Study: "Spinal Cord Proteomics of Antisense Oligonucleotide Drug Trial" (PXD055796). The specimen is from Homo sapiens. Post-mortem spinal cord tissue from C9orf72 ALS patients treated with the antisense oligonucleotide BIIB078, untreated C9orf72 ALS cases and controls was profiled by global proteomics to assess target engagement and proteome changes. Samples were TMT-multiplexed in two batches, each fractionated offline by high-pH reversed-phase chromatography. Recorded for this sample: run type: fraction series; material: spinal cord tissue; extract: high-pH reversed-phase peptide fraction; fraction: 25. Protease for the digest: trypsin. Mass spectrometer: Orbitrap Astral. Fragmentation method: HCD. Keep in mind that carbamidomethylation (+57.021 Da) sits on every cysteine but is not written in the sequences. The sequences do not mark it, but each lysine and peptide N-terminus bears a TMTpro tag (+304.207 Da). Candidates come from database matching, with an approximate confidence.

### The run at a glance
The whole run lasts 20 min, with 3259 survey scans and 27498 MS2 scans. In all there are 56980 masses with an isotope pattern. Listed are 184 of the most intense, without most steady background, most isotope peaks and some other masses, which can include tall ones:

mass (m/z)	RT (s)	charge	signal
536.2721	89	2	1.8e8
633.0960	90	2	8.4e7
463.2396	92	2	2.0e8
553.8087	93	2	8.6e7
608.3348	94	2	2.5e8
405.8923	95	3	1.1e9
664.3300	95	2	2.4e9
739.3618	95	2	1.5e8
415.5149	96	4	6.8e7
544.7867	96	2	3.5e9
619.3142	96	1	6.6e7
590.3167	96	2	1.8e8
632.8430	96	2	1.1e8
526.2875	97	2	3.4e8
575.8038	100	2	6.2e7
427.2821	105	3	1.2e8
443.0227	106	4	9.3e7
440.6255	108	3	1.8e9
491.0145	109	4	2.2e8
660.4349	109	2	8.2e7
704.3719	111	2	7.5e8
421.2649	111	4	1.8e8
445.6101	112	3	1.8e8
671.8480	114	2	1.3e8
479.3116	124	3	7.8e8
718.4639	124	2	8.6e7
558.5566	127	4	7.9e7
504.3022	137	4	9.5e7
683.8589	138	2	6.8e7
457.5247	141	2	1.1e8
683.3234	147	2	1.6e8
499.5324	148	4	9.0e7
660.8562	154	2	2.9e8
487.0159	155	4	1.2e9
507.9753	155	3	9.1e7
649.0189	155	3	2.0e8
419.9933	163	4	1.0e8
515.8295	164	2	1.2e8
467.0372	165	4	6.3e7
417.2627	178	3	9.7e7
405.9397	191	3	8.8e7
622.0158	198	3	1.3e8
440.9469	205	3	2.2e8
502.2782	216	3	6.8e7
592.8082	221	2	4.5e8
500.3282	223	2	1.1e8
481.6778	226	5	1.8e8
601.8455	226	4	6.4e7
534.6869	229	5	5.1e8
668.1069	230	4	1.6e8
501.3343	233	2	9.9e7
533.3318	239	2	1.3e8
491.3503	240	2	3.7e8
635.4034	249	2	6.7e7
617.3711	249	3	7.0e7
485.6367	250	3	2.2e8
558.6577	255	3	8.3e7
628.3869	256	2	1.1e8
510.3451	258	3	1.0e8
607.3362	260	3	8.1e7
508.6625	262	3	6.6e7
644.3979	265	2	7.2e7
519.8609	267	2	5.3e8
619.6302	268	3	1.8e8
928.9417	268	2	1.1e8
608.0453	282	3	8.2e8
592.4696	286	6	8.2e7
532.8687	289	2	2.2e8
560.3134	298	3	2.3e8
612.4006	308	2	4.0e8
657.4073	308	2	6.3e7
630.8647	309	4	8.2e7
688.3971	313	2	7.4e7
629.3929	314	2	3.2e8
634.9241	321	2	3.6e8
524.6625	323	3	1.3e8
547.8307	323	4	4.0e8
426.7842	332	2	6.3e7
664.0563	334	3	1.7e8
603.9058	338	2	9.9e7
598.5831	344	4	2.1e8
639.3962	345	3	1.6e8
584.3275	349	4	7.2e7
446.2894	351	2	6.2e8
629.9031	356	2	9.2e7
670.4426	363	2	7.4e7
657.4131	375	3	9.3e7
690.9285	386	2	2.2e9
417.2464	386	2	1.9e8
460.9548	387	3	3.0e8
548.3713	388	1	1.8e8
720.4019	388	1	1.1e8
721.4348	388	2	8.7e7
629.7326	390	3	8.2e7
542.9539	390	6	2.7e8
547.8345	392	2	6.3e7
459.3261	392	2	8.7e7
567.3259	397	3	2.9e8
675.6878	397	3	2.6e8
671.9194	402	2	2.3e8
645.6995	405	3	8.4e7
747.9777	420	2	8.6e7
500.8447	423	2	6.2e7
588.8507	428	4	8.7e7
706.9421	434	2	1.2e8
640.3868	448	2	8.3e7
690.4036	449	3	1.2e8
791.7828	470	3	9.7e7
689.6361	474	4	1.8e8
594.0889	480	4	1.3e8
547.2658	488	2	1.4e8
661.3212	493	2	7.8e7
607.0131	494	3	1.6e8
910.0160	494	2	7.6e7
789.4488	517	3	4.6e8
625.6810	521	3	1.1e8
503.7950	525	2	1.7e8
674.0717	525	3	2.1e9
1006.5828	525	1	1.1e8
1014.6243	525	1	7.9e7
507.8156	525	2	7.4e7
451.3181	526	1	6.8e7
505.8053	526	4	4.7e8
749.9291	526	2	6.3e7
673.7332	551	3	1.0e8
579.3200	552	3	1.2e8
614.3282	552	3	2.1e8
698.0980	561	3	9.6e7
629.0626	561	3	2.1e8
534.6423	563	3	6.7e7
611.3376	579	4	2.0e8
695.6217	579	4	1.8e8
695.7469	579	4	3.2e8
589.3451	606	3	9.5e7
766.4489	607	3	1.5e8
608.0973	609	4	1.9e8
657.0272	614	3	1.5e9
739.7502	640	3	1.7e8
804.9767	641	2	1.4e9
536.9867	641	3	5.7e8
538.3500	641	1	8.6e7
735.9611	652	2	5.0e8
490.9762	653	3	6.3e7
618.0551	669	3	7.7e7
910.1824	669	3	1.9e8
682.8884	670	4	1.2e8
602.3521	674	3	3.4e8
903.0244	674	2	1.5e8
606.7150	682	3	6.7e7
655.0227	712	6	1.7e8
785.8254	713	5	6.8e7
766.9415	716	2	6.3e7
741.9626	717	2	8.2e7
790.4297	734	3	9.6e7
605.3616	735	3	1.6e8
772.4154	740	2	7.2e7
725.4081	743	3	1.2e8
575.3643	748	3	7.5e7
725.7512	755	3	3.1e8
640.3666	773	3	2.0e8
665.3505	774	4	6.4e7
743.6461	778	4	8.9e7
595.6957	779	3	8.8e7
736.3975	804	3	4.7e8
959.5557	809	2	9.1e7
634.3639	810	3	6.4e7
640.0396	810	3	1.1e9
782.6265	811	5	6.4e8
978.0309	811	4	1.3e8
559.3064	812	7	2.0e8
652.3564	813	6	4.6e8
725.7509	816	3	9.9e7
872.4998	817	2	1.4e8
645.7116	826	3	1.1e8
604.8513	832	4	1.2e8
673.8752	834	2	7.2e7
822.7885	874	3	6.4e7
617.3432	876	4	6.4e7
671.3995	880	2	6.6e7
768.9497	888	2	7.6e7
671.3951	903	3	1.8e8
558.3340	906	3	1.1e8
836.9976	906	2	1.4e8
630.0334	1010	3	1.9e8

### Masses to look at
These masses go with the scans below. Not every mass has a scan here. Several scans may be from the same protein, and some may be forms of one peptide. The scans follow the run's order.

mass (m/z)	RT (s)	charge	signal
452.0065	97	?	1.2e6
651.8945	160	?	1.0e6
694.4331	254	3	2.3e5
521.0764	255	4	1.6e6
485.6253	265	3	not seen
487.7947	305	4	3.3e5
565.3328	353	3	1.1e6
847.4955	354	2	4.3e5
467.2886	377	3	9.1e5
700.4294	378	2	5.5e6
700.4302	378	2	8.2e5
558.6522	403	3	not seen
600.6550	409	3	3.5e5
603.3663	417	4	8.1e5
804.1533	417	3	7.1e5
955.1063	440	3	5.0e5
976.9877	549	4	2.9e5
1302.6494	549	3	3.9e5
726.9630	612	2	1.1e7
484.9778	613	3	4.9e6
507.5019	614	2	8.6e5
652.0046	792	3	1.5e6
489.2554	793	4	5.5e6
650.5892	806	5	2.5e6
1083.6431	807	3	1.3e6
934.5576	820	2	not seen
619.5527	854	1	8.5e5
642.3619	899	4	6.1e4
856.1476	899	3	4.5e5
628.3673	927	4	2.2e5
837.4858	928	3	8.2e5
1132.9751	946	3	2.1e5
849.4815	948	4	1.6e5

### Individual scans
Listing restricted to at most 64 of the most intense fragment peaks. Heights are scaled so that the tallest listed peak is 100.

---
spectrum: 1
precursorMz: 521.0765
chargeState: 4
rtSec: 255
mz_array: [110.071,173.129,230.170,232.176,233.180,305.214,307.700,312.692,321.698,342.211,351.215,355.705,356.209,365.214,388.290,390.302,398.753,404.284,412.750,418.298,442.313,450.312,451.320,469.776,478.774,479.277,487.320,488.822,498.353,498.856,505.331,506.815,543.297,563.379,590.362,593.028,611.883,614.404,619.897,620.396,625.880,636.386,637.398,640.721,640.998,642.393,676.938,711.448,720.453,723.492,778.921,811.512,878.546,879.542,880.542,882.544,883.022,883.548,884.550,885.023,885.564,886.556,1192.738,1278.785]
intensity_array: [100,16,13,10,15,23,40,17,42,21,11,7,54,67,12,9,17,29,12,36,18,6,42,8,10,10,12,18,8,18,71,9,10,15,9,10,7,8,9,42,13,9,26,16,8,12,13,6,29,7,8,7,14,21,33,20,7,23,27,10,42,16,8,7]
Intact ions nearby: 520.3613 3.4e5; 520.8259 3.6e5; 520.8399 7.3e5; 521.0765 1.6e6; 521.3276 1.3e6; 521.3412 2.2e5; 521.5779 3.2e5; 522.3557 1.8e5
Ions assigned: 451.32 y1, 442.31 y2^2, 498.86 y3^2, 563.38 y4^2, 620.40 y5^2, 676.94 y6^2, 720.45 y7^2, 418.30 b1, 505.33 b2, 642.39 b3, 321.70 b3^2, 365.21 b4^2, 478.77 b6^2, 543.30 b7^2, 611.88 y5-NH3^2, 711.45 y7-H2O^2, 487.32 b2-H2O, 312.69 b3-H2O^2, 356.21 b4-H2O^2, 412.75 b5-H2O^2, 469.78 b6-H2O^2, 390.30 a1, 110.07 immonium H, 305.21 cleaved tag, 479.28 b6^2 iso1
Top candidate: ISHSLNELKK
Certainty: very strong

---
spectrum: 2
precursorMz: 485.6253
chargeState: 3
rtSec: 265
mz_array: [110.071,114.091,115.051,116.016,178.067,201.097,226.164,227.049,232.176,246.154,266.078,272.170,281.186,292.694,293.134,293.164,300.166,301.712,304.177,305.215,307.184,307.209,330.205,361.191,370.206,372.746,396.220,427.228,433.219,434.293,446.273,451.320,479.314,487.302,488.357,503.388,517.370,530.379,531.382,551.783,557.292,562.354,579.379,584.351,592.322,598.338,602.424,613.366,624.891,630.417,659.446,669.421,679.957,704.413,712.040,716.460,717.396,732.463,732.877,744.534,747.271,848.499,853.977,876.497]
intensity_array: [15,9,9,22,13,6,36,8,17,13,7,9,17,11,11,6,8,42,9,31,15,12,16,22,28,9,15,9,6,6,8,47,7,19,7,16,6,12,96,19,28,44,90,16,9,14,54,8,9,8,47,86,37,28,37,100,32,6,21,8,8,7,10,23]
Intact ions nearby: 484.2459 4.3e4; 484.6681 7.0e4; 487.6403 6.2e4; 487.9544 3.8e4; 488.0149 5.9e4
Ions assigned: 451.32 y1, 226.16 y1^2, 579.38 y2, 370.21 y3^2, 427.23 y5^2, 531.38 b2, 602.42 b3, 659.45 b4, 716.46 b5, 876.50 b6, 434.29 y1-NH3, 562.35 y2-NH3, 503.39 a2, 848.50 a6, 115.05 internal GG, 305.22 cleaved tag
Top candidate: LLAGGCQK
Certainty: very strong

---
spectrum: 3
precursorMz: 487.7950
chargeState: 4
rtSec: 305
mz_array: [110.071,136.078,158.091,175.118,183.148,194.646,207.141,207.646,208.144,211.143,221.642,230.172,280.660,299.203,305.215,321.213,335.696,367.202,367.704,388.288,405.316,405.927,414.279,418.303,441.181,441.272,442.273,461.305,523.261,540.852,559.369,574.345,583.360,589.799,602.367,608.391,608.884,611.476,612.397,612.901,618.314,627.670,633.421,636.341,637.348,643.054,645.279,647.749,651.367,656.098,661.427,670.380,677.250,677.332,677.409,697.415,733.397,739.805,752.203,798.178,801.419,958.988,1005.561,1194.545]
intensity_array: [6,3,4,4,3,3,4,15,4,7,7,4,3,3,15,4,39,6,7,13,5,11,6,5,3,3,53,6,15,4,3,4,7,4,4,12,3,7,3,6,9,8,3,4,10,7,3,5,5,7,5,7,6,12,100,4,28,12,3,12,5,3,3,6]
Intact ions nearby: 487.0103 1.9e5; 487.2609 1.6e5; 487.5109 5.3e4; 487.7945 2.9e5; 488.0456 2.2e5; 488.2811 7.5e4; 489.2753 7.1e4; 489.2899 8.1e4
Ions assigned: 175.12 y1, 523.26 y4, 636.34 y5, 733.40 y6, 367.20 y6^2, 583.36 y7^2, 697.42 y9^2, 442.27 b1, 221.64 b1^2, 670.38 b3, 335.70 b3^2, 608.39 b5^2, 405.93 b5^3, 158.09 y1-NH3, 414.28 a1, 110.07 immonium H, 136.08 immonium Y, 305.22 cleaved tag
Top candidate: HIDLKPLYANR
Certainty: very strong

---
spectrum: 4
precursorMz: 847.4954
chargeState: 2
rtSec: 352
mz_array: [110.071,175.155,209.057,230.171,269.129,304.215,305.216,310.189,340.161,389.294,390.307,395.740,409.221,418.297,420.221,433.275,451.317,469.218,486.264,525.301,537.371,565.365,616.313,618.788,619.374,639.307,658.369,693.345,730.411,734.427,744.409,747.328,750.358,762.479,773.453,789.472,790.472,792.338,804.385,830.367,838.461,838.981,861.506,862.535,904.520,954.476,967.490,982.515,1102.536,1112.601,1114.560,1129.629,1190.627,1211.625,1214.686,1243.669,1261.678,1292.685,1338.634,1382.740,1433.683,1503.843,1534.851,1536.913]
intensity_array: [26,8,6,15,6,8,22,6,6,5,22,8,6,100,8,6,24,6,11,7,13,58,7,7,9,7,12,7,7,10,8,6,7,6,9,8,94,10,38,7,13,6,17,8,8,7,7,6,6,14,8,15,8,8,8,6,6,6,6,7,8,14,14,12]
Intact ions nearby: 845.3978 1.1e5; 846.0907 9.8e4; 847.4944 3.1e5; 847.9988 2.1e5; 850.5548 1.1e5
Ions assigned: 451.32 y1, 790.47 y4, 861.51 y5, 418.30 b1, 565.37 b2, 904.52 b6, 1129.63 b8, 1243.67 b9, 1112.60 b8-NH3, 390.31 a1, 537.37 a2, 838.98 precursor-NH3^2, 340.16 internal PQN
Top candidate: LFPGNAPQNK
Certainty: very strong

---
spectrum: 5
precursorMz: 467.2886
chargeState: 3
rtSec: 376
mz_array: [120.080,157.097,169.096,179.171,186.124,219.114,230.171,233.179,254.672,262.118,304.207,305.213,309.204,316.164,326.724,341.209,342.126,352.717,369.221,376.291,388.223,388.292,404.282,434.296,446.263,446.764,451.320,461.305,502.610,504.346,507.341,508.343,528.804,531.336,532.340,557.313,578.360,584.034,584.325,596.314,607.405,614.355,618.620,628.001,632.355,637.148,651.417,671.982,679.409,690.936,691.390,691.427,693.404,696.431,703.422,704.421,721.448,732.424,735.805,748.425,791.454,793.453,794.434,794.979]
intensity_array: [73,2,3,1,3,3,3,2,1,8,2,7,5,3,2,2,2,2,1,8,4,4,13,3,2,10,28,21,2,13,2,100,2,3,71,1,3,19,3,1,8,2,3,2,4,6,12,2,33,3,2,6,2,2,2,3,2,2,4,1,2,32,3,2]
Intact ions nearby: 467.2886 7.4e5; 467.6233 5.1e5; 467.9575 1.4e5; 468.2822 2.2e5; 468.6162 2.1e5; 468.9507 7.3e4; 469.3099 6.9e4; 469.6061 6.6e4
Ions assigned: 451.32 y1, 508.34 y2, 254.67 y2^2, 607.41 y3, 304.21 y3^2, 721.45 y4, 404.28 b1, 461.31 b2, 532.34 b3, 679.41 b4, 793.45 b5, 434.30 y1-NH3, 704.42 y4-NH3, 352.72 y4-NH3^2, 376.29 a1, 504.35 a3, 651.42 a4, 157.10 internal VG, 219.11 internal AF, 262.12 internal FN, 120.08 immonium F, 305.21 cleaved tag
Top candidate: VGAFNVGK
Certainty: very strong

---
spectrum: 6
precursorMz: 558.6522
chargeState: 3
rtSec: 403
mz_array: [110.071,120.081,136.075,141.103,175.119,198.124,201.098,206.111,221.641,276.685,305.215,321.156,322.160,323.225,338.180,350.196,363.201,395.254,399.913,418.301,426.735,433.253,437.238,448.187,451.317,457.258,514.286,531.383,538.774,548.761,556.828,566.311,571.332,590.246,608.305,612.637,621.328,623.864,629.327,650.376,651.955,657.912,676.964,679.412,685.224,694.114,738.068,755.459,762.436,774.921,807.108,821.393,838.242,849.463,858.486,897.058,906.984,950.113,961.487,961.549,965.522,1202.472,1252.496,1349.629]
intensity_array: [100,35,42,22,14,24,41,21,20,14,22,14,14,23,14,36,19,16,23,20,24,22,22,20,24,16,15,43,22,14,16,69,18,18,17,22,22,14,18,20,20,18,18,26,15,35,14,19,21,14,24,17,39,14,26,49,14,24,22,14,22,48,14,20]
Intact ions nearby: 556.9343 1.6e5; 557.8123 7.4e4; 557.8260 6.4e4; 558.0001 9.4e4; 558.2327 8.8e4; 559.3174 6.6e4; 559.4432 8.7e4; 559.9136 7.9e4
Ions assigned: 175.12 y1, 338.18 y2, 858.49 y7, 418.30 b1, 679.41 b3, 457.26 b5^2, 514.29 b6^2, 321.16 y2-NH3, 110.07 immonium H, 120.08 immonium F, 136.08 immonium Y, 305.22 cleaved tag
Top candidate: LFNHPNIVPYR
Certainty: very strong

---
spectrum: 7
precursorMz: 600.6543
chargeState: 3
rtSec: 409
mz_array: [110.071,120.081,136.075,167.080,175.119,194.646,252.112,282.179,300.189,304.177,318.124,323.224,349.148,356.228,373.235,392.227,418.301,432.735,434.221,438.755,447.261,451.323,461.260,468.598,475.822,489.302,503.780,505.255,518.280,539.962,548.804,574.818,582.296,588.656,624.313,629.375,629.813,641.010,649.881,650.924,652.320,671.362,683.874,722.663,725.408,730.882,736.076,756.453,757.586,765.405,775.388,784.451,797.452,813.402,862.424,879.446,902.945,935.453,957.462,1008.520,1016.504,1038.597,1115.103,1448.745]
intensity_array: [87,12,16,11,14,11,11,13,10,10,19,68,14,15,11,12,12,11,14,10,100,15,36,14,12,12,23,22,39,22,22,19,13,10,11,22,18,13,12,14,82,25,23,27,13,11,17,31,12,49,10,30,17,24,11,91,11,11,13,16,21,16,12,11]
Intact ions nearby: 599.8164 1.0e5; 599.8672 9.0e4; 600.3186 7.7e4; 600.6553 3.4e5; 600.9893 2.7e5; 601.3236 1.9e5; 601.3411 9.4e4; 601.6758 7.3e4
Ions assigned: 175.12 y1, 434.22 y3, 505.26 y4, 652.32 y5, 765.41 y6, 879.45 y7, 1016.50 y8, 671.36 b4, 784.45 b5, 461.26 b6^2, 518.28 b7^2, 574.82 b8^2, 683.87 b10^2, 318.12 y2-NH3, 862.42 y7-NH3, 756.45 a5, 110.07 immonium H, 120.08 immonium F
Top candidate: Q(-nh3)APSLHNLFAVCR
Certainty: moderate

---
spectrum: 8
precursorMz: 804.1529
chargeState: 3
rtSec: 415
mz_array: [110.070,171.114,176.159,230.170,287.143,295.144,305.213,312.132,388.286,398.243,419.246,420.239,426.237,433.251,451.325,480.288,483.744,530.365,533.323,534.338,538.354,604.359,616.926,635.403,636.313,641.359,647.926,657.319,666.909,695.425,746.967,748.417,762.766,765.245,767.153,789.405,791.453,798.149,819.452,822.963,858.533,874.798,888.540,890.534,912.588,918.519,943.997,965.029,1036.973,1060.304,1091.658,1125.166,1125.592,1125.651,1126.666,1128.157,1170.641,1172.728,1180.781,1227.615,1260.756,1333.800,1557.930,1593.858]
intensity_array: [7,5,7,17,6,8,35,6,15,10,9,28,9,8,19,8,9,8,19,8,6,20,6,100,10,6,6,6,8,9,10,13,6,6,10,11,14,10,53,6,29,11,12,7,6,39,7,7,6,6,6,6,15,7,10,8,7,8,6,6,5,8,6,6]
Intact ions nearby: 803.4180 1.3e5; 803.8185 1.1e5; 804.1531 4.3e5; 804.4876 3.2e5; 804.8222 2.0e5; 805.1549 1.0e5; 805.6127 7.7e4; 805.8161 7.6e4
Ions assigned: 451.33 y1, 538.35 y2, 635.40 y3, 1180.78 y5, 647.93 y6^2, 746.97 y8^2, 420.24 b1, 533.32 b2, 604.36 b3, 748.42 b5, 819.45 b6, 918.52 b7, 888.54 b12^2, 791.45 a6, 798.15 precursor-H2O^3, 171.11 internal AV, 426.24 internal PTNL, 858.53 internal PTNLK, 305.21 cleaved tag
Top candidate: DLASGAVPTNLKPSK
Certainty: very strong

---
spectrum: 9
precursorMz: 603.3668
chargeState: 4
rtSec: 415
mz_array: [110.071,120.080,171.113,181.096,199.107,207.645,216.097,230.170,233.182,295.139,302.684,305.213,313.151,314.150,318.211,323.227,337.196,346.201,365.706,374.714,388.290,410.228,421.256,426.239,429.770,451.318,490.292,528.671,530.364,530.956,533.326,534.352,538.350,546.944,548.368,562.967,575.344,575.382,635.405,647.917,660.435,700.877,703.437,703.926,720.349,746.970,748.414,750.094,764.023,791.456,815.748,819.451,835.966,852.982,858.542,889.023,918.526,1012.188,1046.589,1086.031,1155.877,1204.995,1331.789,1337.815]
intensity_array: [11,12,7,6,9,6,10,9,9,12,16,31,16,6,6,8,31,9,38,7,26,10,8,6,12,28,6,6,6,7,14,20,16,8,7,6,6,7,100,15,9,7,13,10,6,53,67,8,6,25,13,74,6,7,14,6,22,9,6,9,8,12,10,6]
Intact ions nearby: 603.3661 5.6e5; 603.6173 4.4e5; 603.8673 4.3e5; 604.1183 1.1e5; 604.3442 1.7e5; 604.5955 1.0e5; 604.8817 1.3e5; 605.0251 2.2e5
The same neutral mass as scan 8, at another charge and at about the same time. The peaks in common include scan 8's b5, b6, b7, y1, y2, y3, y6^2 and y8^2.
Ions assigned: 451.32 y1, 538.35 y2, 635.41 y3, 534.35 y4^2, 647.92 y6^2, 746.97 y8^2, 533.33 b2, 748.41 b5, 819.45 b6, 918.53 b7, 791.46 a6, 171.11 internal AV, 181.10 internal PT-H2O, 199.11 internal PT, 216.10 internal TN, 295.14 internal PTN-H2O, 313.15 internal PTN, 530.36 internal KP, 660.44 internal NLK, 305.21 cleaved tag
Top candidate: DLASGAVPTNLKPSK
Certainty: very strong

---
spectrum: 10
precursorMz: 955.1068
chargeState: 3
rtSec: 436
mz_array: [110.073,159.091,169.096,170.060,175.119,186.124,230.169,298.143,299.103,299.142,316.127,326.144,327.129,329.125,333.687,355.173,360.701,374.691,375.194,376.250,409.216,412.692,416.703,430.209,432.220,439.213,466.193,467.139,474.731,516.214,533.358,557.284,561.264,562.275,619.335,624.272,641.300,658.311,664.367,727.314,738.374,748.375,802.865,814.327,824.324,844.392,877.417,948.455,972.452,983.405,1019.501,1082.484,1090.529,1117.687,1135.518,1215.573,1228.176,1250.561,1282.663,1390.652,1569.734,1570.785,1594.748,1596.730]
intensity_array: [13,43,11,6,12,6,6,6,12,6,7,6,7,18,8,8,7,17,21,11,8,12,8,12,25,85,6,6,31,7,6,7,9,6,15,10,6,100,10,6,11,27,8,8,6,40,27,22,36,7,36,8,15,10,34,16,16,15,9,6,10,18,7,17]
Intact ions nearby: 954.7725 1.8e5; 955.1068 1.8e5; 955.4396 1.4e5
Ions assigned: 175.12 y1, 375.19 y3, 432.22 y4, 561.26 y5, 658.31 y6, 844.39 y7, 972.45 y9, 376.25 b1, 619.34 b3, 748.38 b4, 877.42 b5, 948.46 b6, 1019.50 b7, 1090.53 b8, 1250.56 b9, 1215.57 b19^2, 1594.75 y14-NH3, 169.10 internal PA, 316.13 internal WE, 329.13 internal ACP, 355.17 internal PAW, 159.09 immonium W
Top candidate: AENEEAAACPAWERGAWPEGAER isolated at M+2
Certainty: strong

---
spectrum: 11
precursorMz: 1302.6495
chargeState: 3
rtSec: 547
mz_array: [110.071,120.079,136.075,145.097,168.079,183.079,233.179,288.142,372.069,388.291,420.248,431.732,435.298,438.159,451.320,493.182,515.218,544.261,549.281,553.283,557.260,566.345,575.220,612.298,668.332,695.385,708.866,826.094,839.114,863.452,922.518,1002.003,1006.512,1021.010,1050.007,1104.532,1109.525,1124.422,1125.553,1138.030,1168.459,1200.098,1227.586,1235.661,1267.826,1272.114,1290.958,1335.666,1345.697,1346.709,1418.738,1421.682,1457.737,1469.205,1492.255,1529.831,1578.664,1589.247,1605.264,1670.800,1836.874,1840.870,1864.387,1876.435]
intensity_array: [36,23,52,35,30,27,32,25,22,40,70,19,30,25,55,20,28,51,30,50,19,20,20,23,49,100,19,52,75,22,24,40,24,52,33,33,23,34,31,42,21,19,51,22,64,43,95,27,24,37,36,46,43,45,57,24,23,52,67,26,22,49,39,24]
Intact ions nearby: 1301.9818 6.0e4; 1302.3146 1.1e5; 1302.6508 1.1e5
Ions assigned: 451.32 y1, 566.35 y2, 695.39 y3, 922.52 y5, 1002.00 y14^2, 1457.74 y22^2, 420.25 b1, 549.28 b2, 1104.53 b7, 1345.70 b9, 1529.83 b11, 1605.26 b25^2, 1050.01 y15-H2O^2, 1335.67 y20-NH3^2, 1125.55 b17-H2O^2, 110.07 immonium H, 1346.71 b9 iso1
Top candidate: DEALEQNIQALEENHQTQEQESLVQEDK isolated at M+2
Certainty: strong

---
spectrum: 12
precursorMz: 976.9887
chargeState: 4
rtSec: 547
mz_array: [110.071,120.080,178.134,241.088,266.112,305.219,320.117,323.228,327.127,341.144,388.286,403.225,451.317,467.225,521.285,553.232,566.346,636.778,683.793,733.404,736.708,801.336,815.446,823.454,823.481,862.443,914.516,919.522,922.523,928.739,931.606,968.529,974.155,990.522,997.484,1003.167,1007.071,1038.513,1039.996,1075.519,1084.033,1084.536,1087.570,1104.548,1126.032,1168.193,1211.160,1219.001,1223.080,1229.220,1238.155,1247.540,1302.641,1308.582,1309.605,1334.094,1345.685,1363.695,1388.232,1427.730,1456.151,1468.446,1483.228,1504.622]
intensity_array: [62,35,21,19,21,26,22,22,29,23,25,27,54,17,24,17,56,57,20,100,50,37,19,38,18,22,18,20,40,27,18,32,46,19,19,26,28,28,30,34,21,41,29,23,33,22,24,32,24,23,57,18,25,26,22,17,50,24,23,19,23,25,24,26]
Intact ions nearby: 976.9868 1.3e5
Ions assigned: 451.32 y1, 566.35 y2, 823.45 y4, 922.52 y5, 733.40 b4, 862.44 b5, 990.52 b6, 1104.55 b7, 1345.69 b9, 1084.03 b16^2, 403.23 y4-H2O^2, 1075.52 b16-NH3^2, 1126.03 b17-NH3^2, 1483.23 b23-NH3^2, 521.29 a2, 110.07 immonium H, 1084.54 b16^2 iso1
Top candidate: DEALEQNIQALEENHQTQEQESLVQEDK isolated at M+1
Certainty: strong

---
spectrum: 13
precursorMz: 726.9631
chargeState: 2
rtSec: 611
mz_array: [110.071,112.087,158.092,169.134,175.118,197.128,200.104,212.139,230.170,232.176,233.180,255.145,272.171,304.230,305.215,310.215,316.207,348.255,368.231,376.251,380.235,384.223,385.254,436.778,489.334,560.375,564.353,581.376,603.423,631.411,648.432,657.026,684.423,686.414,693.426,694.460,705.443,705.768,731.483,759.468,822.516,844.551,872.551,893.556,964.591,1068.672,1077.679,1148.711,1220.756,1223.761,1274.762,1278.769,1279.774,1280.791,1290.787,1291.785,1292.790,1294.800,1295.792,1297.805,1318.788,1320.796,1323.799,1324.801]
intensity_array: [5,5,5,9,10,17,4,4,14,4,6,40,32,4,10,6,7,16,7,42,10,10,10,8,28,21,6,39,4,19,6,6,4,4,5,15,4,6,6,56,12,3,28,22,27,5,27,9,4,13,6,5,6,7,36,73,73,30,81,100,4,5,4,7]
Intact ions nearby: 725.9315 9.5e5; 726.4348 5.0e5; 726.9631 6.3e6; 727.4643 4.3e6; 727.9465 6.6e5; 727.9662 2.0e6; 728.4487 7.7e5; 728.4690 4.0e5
Ions assigned: 175.12 y1, 272.17 y2, 385.25 y3, 581.38 y5, 694.46 y6, 822.52 y7, 893.56 y8, 964.59 y9, 1077.68 y10, 376.25 b1, 489.33 b2, 560.38 b3, 631.41 b4, 759.47 b5, 872.55 b6, 1068.67 b8, 158.09 y1-NH3, 255.15 y2-NH3, 368.23 y3-NH3, 564.35 y5-NH3, 348.26 a1, 844.55 a6, 169.13 internal PV-CO, 197.13 internal PV, 200.10 internal AQ, 310.22 internal LPV, 384.22 internal LAAQ, 112.09 immonium R-NH3, 305.22 cleaved tag
Top candidate: ALAAQLPVLPR
Certainty: very strong

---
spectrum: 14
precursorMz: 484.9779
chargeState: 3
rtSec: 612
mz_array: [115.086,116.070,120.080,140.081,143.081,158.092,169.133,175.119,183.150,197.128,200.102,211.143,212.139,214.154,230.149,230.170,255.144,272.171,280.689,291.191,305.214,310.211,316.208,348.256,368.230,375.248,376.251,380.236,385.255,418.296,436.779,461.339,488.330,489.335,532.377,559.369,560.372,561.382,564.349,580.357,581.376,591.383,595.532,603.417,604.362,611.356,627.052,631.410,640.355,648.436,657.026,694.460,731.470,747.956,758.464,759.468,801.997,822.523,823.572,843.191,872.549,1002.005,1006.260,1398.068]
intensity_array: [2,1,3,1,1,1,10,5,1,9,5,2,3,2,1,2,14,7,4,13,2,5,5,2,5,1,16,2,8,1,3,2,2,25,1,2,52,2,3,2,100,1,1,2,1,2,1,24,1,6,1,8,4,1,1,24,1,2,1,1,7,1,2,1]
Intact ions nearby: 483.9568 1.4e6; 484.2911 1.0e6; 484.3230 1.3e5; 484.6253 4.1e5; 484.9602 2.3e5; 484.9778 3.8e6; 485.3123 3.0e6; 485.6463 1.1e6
Same neutral mass as scan 13, at another charge and at about the same time. The peaks in common include scan 13's b5, b6, y1, y2, y3, y5, y6 and y7.
Ions assigned: 175.12 y1, 272.17 y2, 385.26 y3, 581.38 y5, 291.19 y5^2, 694.46 y6, 822.52 y7, 376.25 b1, 489.34 b2, 560.37 b3, 631.41 b4, 759.47 b5, 872.55 b6, 158.09 y1-NH3, 255.14 y2-NH3, 368.23 y3-NH3, 564.35 y5-NH3, 348.26 a1, 461.34 a2, 532.38 a3, 603.42 a4, 731.47 a5, 115.09 internal AA-CO, 143.08 internal AA, 169.13 internal PV-CO, 183.15 internal LP-CO, 197.13 internal PV, 200.10 internal AQ, 211.14 internal LP, 310.21 internal LPV, 305.21 cleaved tag
Top candidate: ALAAQLPVLPR
Certainty: very strong

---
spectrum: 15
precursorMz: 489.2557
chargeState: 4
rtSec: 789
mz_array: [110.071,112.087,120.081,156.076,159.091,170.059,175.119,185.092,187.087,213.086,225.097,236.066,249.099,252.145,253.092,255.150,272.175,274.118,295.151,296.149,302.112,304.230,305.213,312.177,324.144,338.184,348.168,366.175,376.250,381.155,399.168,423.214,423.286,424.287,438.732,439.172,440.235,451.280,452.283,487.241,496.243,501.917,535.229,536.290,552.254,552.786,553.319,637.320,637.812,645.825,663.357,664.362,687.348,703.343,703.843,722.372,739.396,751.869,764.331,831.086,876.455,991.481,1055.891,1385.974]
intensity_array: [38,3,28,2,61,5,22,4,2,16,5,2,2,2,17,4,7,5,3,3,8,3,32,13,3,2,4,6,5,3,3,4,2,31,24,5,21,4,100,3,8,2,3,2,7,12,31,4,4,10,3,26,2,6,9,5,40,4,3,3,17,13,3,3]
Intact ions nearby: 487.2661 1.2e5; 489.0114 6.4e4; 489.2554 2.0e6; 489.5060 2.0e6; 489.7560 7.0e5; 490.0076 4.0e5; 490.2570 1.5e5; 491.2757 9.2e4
Ions assigned: 175.12 y1, 312.18 y2, 440.24 y3, 553.32 y4, 739.40 y5, 876.46 y6, 438.73 y6^2, 991.48 y7, 496.24 y7^2, 552.79 y8^2, 645.83 y9^2, 703.34 y10^2, 751.87 y11^2, 452.28 b1, 664.36 b3, 295.15 y2-NH3, 423.21 y3-NH3, 536.29 y4-NH3, 722.37 y5-NH3, 487.24 y7-H2O^2, 637.32 y9-NH3^2, 424.29 a1, 185.09 internal PD-CO, 213.09 internal PD, 225.10 internal DH-CO, 253.09 internal DH, 274.12 internal DW-CO, 296.15 internal HW-CO, 302.11 internal DW, 324.14 internal HW, 366.18 internal LDH, 399.17 internal PDW, 439.17 internal DHW, 552.25 internal WLDH, 764.33 internal PDWLDH, 110.07 immonium H, 112.09 immonium R-NH3, 120.08 immonium F, 159.09 immonium W, 305.21 cleaved tag, 703.84 y10^2 iso1
Top candidate: FPDWLDHWLQHR
Certainty: very strong

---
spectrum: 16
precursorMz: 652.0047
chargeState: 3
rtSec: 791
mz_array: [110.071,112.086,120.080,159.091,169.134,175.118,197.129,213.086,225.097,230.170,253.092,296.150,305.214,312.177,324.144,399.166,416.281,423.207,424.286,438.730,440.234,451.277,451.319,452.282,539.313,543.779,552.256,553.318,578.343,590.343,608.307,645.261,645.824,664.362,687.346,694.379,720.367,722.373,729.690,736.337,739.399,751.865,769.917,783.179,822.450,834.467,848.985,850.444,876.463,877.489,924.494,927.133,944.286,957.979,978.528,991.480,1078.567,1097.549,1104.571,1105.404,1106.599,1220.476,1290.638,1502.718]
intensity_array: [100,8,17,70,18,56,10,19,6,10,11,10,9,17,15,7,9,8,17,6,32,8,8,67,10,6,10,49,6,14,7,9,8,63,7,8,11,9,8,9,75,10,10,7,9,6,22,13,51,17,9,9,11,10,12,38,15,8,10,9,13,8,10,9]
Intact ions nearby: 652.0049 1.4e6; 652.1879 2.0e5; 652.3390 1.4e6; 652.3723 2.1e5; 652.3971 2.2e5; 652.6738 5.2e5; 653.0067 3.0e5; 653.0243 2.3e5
Same neutral mass as scan 15, at another charge and at about the same time. The peaks in common include that scan's y3, y4, y5, y6, y6^2, y7, y9^2 and y11^2.
Ions assigned: 175.12 y1, 312.18 y2, 440.23 y3, 553.32 y4, 739.40 y5, 876.46 y6, 438.73 y6^2, 991.48 y7, 1104.57 y8, 1290.64 y9, 645.82 y9^2, 1502.72 y11, 751.87 y11^2, 452.28 b1, 664.36 b3, 850.44 b4, 1078.57 b6, 608.31 b7^2, 423.21 y3-NH3, 722.37 y5-NH3, 543.78 y8-H2O^2, 424.29 a1, 213.09 internal PD, 225.10 internal DH-CO, 253.09 internal DH, 296.15 internal HW-CO, 324.14 internal HW, 399.17 internal PDW, 552.26 internal WLDH, 110.07 immonium H, 112.09 immonium R-NH3, 120.08 immonium F, 159.09 immonium W, 305.21 cleaved tag
Top candidate: FPDWLDHWLQHR
Certainty: very strong

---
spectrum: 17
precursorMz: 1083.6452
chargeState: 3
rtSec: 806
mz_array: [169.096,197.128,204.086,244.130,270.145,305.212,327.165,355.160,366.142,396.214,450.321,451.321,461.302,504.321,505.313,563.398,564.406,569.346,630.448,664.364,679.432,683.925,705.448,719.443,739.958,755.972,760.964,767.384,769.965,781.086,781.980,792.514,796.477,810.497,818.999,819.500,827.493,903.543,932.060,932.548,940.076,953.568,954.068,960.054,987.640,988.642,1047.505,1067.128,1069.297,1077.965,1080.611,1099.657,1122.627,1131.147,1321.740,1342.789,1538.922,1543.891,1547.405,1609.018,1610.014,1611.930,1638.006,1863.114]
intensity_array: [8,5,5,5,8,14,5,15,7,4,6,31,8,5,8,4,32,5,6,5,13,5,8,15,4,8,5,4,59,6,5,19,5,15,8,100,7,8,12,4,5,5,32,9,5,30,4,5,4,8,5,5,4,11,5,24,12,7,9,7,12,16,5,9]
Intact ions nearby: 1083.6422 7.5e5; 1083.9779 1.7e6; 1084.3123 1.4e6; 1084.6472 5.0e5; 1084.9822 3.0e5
Ions assigned: 451.32 y1, 564.41 y2, 679.43 y3, 792.51 y4, 988.64 y6, 1342.79 y9, 1611.93 y12, 461.30 b2, 683.93 b11^2, 719.44 b12^2, 1538.92 b13, 769.97 b13^2, 1638.01 b14, 819.50 b14^2, 903.54 b16^2, 954.07 b17^2, 1067.13 b19^2, 1131.15 b20^2, 1099.66 y7-NH3, 505.31 b8-NH3^2, 760.96 b13-H2O^2, 810.50 b14-H2O^2, 1122.63 b20-NH3^2, 1610.01 a14, 1077.97 precursor-NH3^3, 169.10 internal PA, 197.13 internal VP, 270.15 internal PAT, 355.16 internal PEQ, 664.36 internal PEQPVL, 305.21 cleaved tag
Top candidate: GVAGALRPLVQATVPATPEQPVLDLK
Certainty: very strong

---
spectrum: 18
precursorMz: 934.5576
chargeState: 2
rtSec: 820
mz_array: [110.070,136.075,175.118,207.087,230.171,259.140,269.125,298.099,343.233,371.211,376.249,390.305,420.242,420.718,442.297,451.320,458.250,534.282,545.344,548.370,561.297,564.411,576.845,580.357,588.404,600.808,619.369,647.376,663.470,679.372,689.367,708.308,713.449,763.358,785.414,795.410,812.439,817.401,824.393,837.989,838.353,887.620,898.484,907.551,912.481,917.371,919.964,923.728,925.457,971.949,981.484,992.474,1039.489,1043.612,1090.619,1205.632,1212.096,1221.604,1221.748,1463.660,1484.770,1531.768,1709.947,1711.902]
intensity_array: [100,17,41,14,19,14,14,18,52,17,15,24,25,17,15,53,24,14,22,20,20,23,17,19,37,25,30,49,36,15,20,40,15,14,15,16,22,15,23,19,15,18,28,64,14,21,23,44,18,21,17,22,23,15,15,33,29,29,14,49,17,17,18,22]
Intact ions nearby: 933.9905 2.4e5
Ions assigned: 451.32 y1, 564.41 y2, 663.47 y3, 1221.75 y8, 420.24 b1, 534.28 b2, 647.38 b3, 1205.63 b8, 619.37 a3
Top candidate: DNLPFLNSVLK
Certainty: very strong

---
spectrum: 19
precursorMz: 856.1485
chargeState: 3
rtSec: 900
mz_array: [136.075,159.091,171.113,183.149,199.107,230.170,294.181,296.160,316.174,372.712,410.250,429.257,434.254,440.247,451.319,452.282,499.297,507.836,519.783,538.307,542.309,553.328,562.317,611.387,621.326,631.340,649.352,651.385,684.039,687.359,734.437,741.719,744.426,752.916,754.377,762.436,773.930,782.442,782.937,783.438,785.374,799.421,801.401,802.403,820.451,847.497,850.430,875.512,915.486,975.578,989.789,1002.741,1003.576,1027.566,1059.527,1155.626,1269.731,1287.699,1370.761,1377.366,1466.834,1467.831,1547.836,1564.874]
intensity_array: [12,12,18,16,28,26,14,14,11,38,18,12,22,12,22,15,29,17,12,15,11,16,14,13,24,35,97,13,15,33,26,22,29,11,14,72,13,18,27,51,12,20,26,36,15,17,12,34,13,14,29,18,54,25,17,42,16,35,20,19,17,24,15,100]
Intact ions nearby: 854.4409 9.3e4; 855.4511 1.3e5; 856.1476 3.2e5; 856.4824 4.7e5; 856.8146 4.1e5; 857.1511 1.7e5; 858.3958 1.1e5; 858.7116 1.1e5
Ions assigned: 499.30 y5, 687.36 y7, 801.40 y8, 1027.57 y10, 1155.63 y11, 1466.83 y14, 782.44 y15^2, 434.25 b1, 562.32 b2, 649.35 b3, 762.44 b4, 875.51 b5, 1003.58 b6, 773.93 y15-NH3^2, 631.34 b3-H2O, 744.43 b4-H2O, 734.44 a4, 975.58 a6, 296.16 internal PPT, 440.25 internal PTLQ, 782.94 y15^2 iso1, 1467.83 y14 iso1
Top candidate: EQSLLQPPTLQLLNGMGPLGR
Certainty: very strong

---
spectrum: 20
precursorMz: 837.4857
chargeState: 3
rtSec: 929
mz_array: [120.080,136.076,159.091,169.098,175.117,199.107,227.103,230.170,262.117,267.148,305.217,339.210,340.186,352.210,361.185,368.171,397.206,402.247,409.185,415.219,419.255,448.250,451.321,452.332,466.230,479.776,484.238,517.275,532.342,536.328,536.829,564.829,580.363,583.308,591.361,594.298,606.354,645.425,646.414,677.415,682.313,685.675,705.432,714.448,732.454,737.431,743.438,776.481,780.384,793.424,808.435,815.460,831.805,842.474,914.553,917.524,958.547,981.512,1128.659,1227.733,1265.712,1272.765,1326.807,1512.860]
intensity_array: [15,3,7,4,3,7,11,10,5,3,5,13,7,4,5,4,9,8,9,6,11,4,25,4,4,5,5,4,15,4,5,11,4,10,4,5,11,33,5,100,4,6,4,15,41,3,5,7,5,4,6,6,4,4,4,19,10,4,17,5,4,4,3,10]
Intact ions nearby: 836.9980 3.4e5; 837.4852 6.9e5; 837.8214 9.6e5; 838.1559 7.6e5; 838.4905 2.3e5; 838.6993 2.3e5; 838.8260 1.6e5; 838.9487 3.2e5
Ions assigned: 451.32 y1, 580.36 y2, 677.42 y3, 339.21 y3^2, 776.48 y4, 419.26 b1, 532.34 b2, 645.43 b3, 732.45 b4, 958.55 b6, 1128.66 b8, 1227.73 b9, 1326.81 b10, 1265.71 y8-H2O, 714.45 b4-H2O, 831.81 precursor-NH3^3, 199.11 internal PE-CO, 227.10 internal PE, 262.12 internal FN, 340.19 internal PEL, 361.19 internal FNV, 397.21 internal PELG, 409.19 internal FFN, 120.08 immonium F
Top candidate: NLISPELGVVFFNVPEK
Certainty: very strong

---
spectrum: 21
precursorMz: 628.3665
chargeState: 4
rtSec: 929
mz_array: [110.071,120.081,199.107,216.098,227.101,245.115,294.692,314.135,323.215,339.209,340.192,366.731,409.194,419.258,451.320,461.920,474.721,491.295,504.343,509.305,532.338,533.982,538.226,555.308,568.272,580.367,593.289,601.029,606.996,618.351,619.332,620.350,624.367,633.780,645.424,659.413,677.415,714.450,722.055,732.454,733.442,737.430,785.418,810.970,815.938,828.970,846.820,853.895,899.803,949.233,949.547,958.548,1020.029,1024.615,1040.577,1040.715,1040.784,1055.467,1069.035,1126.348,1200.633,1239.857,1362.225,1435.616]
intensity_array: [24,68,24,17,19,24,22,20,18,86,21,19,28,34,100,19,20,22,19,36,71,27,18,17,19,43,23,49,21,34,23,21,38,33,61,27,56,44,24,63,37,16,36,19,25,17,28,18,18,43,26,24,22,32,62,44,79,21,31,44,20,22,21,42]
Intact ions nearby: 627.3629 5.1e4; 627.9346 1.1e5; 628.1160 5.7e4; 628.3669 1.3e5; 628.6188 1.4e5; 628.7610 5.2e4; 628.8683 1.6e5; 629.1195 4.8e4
Same neutral mass as scan 20, at another charge and at about the same time. The peaks in common include scan 20's b2, b3, b4, b6, y1, y2, y3 and y3^2.
Ions assigned: 451.32 y1, 580.37 y2, 677.42 y3, 339.21 y3^2, 419.26 b1, 532.34 b2, 645.42 b3, 732.45 b4, 958.55 b6, 659.41 y3-H2O, 714.45 b4-H2O, 504.34 a2, 314.14 internal SPE, 120.08 immonium F
Top candidate: NLISPELGVVFFNVPEK
Certainty: very strong

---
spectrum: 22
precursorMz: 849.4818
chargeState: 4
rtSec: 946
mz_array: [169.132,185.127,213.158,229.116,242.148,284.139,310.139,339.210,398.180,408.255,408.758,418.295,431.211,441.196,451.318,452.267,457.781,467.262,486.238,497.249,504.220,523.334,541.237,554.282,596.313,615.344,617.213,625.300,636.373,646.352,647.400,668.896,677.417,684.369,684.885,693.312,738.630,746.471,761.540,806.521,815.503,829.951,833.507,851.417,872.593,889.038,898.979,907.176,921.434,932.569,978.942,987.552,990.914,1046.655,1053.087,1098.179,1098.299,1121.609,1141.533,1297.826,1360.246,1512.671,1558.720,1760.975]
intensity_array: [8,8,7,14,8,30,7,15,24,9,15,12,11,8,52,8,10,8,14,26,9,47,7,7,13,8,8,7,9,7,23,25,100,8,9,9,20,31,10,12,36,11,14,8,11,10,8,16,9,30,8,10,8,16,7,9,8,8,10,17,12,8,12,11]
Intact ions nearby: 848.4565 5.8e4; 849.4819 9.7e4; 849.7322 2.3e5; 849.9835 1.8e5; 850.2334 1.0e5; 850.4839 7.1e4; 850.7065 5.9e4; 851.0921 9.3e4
Ions assigned: 451.32 y1, 677.42 y3, 339.21 y3^2, 418.30 b1, 647.40 b3, 746.47 b4, 833.51 b5, 932.57 b6, 815.50 b5-H2O, 398.18 internal PWN, 431.21 internal TTID, 497.25 internal VPWN, 596.31 internal PWNVV
Top candidate: LTQVSVLQYGSITTIDVPWNVVPEK
Certainty: strong

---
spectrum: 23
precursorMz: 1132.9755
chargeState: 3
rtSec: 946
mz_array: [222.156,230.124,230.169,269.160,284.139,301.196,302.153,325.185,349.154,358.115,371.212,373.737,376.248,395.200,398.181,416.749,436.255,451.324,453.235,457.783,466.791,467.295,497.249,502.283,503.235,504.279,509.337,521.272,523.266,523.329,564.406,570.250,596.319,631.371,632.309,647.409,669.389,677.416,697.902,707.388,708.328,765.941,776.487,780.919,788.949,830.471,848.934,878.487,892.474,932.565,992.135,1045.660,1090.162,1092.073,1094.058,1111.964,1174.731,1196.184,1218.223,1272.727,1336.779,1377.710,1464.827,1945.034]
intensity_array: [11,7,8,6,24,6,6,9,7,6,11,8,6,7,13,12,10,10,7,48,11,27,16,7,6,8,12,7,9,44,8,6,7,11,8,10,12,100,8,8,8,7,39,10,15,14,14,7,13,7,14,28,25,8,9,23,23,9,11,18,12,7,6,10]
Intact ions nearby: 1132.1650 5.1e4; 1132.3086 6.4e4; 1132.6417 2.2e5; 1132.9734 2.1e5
Ions assigned: 451.32 y1, 677.42 y3, 776.49 y4, 1272.73 y8, 647.41 b3, 932.57 b6, 1045.66 b7, 1336.78 b9, 349.15 internal QYG, 398.18 internal PWN, 497.25 internal VPWN, 504.28 internal VLQY, 596.32 internal PWNVV
Top candidate: LTQVSVLQYGSITTIDVPWNVVPEK isolated at M+2
Certainty: strong

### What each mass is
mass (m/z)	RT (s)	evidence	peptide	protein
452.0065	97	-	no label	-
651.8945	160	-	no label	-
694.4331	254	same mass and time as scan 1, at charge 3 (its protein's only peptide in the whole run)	ISHSLNELKK	CTNNAL1 (rests on one peptide)
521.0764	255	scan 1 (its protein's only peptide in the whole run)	ISHSLNELKK	CTNNAL1 (rests on one peptide)
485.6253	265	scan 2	LLAGGCQK	VWF
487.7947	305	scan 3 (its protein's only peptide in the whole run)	HIDLKPLYANR	TMEM255A (rests on one peptide)
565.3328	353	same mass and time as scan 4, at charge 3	LFPGNAPQNK	MAP1A
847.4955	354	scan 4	LFPGNAPQNK	MAP1A
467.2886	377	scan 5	VGAFNVGK	RAB3GAP2
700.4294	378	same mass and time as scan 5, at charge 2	VGAFNVGK	RAB3GAP2
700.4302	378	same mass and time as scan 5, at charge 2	VGAFNVGK	RAB3GAP2
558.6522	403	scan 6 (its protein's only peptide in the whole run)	LFNHPNIVPYR	STRADA (rests on one peptide)
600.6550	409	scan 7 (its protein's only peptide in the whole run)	Q(-nh3)APSLHNLFAVCR (uncertain)	DNAJC6, if the peptide is right (rests on one peptide)
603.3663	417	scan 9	DLASGAVPTNLKPSK	MAP1A
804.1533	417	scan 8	DLASGAVPTNLKPSK	MAP1A
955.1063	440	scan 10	AENEEAAACPAWERGAWPEGAER isolated at M+2	MAP1A
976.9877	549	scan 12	DEALEQNIQALEENHQTQEQESLVQEDK isolated at M+1	MAP1A
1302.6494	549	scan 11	DEALEQNIQALEENHQTQEQESLVQEDK isolated at M+2	MAP1A
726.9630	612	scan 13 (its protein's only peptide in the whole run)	ALAAQLPVLPR	FAHD2A (rests on one peptide)
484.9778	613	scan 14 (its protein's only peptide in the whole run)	ALAAQLPVLPR	FAHD2A (rests on one peptide)
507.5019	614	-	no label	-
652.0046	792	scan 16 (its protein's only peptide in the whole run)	FPDWLDHWLQHR	STEAP3 (rests on one peptide)
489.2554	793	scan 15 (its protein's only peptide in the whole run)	FPDWLDHWLQHR	STEAP3 (rests on one peptide)
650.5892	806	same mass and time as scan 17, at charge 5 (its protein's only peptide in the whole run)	GVAGALRPLVQATVPATPEQPVLDLK	UQCRFS1P1 (or a close relative) (rests on one peptide)
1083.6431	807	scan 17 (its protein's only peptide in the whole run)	GVAGALRPLVQATVPATPEQPVLDLK	UQCRFS1P1 (or a close relative) (rests on one peptide)
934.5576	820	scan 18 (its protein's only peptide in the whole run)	DNLPFLNSVLK	INPP4B (rests on one peptide)
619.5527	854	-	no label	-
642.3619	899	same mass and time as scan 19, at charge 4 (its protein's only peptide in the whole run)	EQSLLQPPTLQLLNGMGPLGR	SIK3 (rests on one peptide)
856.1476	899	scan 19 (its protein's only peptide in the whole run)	EQSLLQPPTLQLLNGMGPLGR	SIK3 (rests on one peptide)
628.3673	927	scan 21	NLISPELGVVFFNVPEK	MAP1A
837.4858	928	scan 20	NLISPELGVVFFNVPEK	MAP1A
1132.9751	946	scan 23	LTQVSVLQYGSITTIDVPWNVVPEK isolated at M+2	VWF
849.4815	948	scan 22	LTQVSVLQYGSITTIDVPWNVVPEK	VWF

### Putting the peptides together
- Scans 2, 22 and 23: 2 peptides of von Willebrand factor (VWF, P04275). These scans cover residues 60-67 and 1727-1751 of its 2813 residues.
- Scans 4, 8, 9, 10, 11, 12, 20 and 21: 5 peptides of Microtubule-associated protein 1A (MAP1A, P78559). These scans cover residues 126-142, 266-275, 298-312, 1562-1589 and 2377-2399 of its 2803 residues.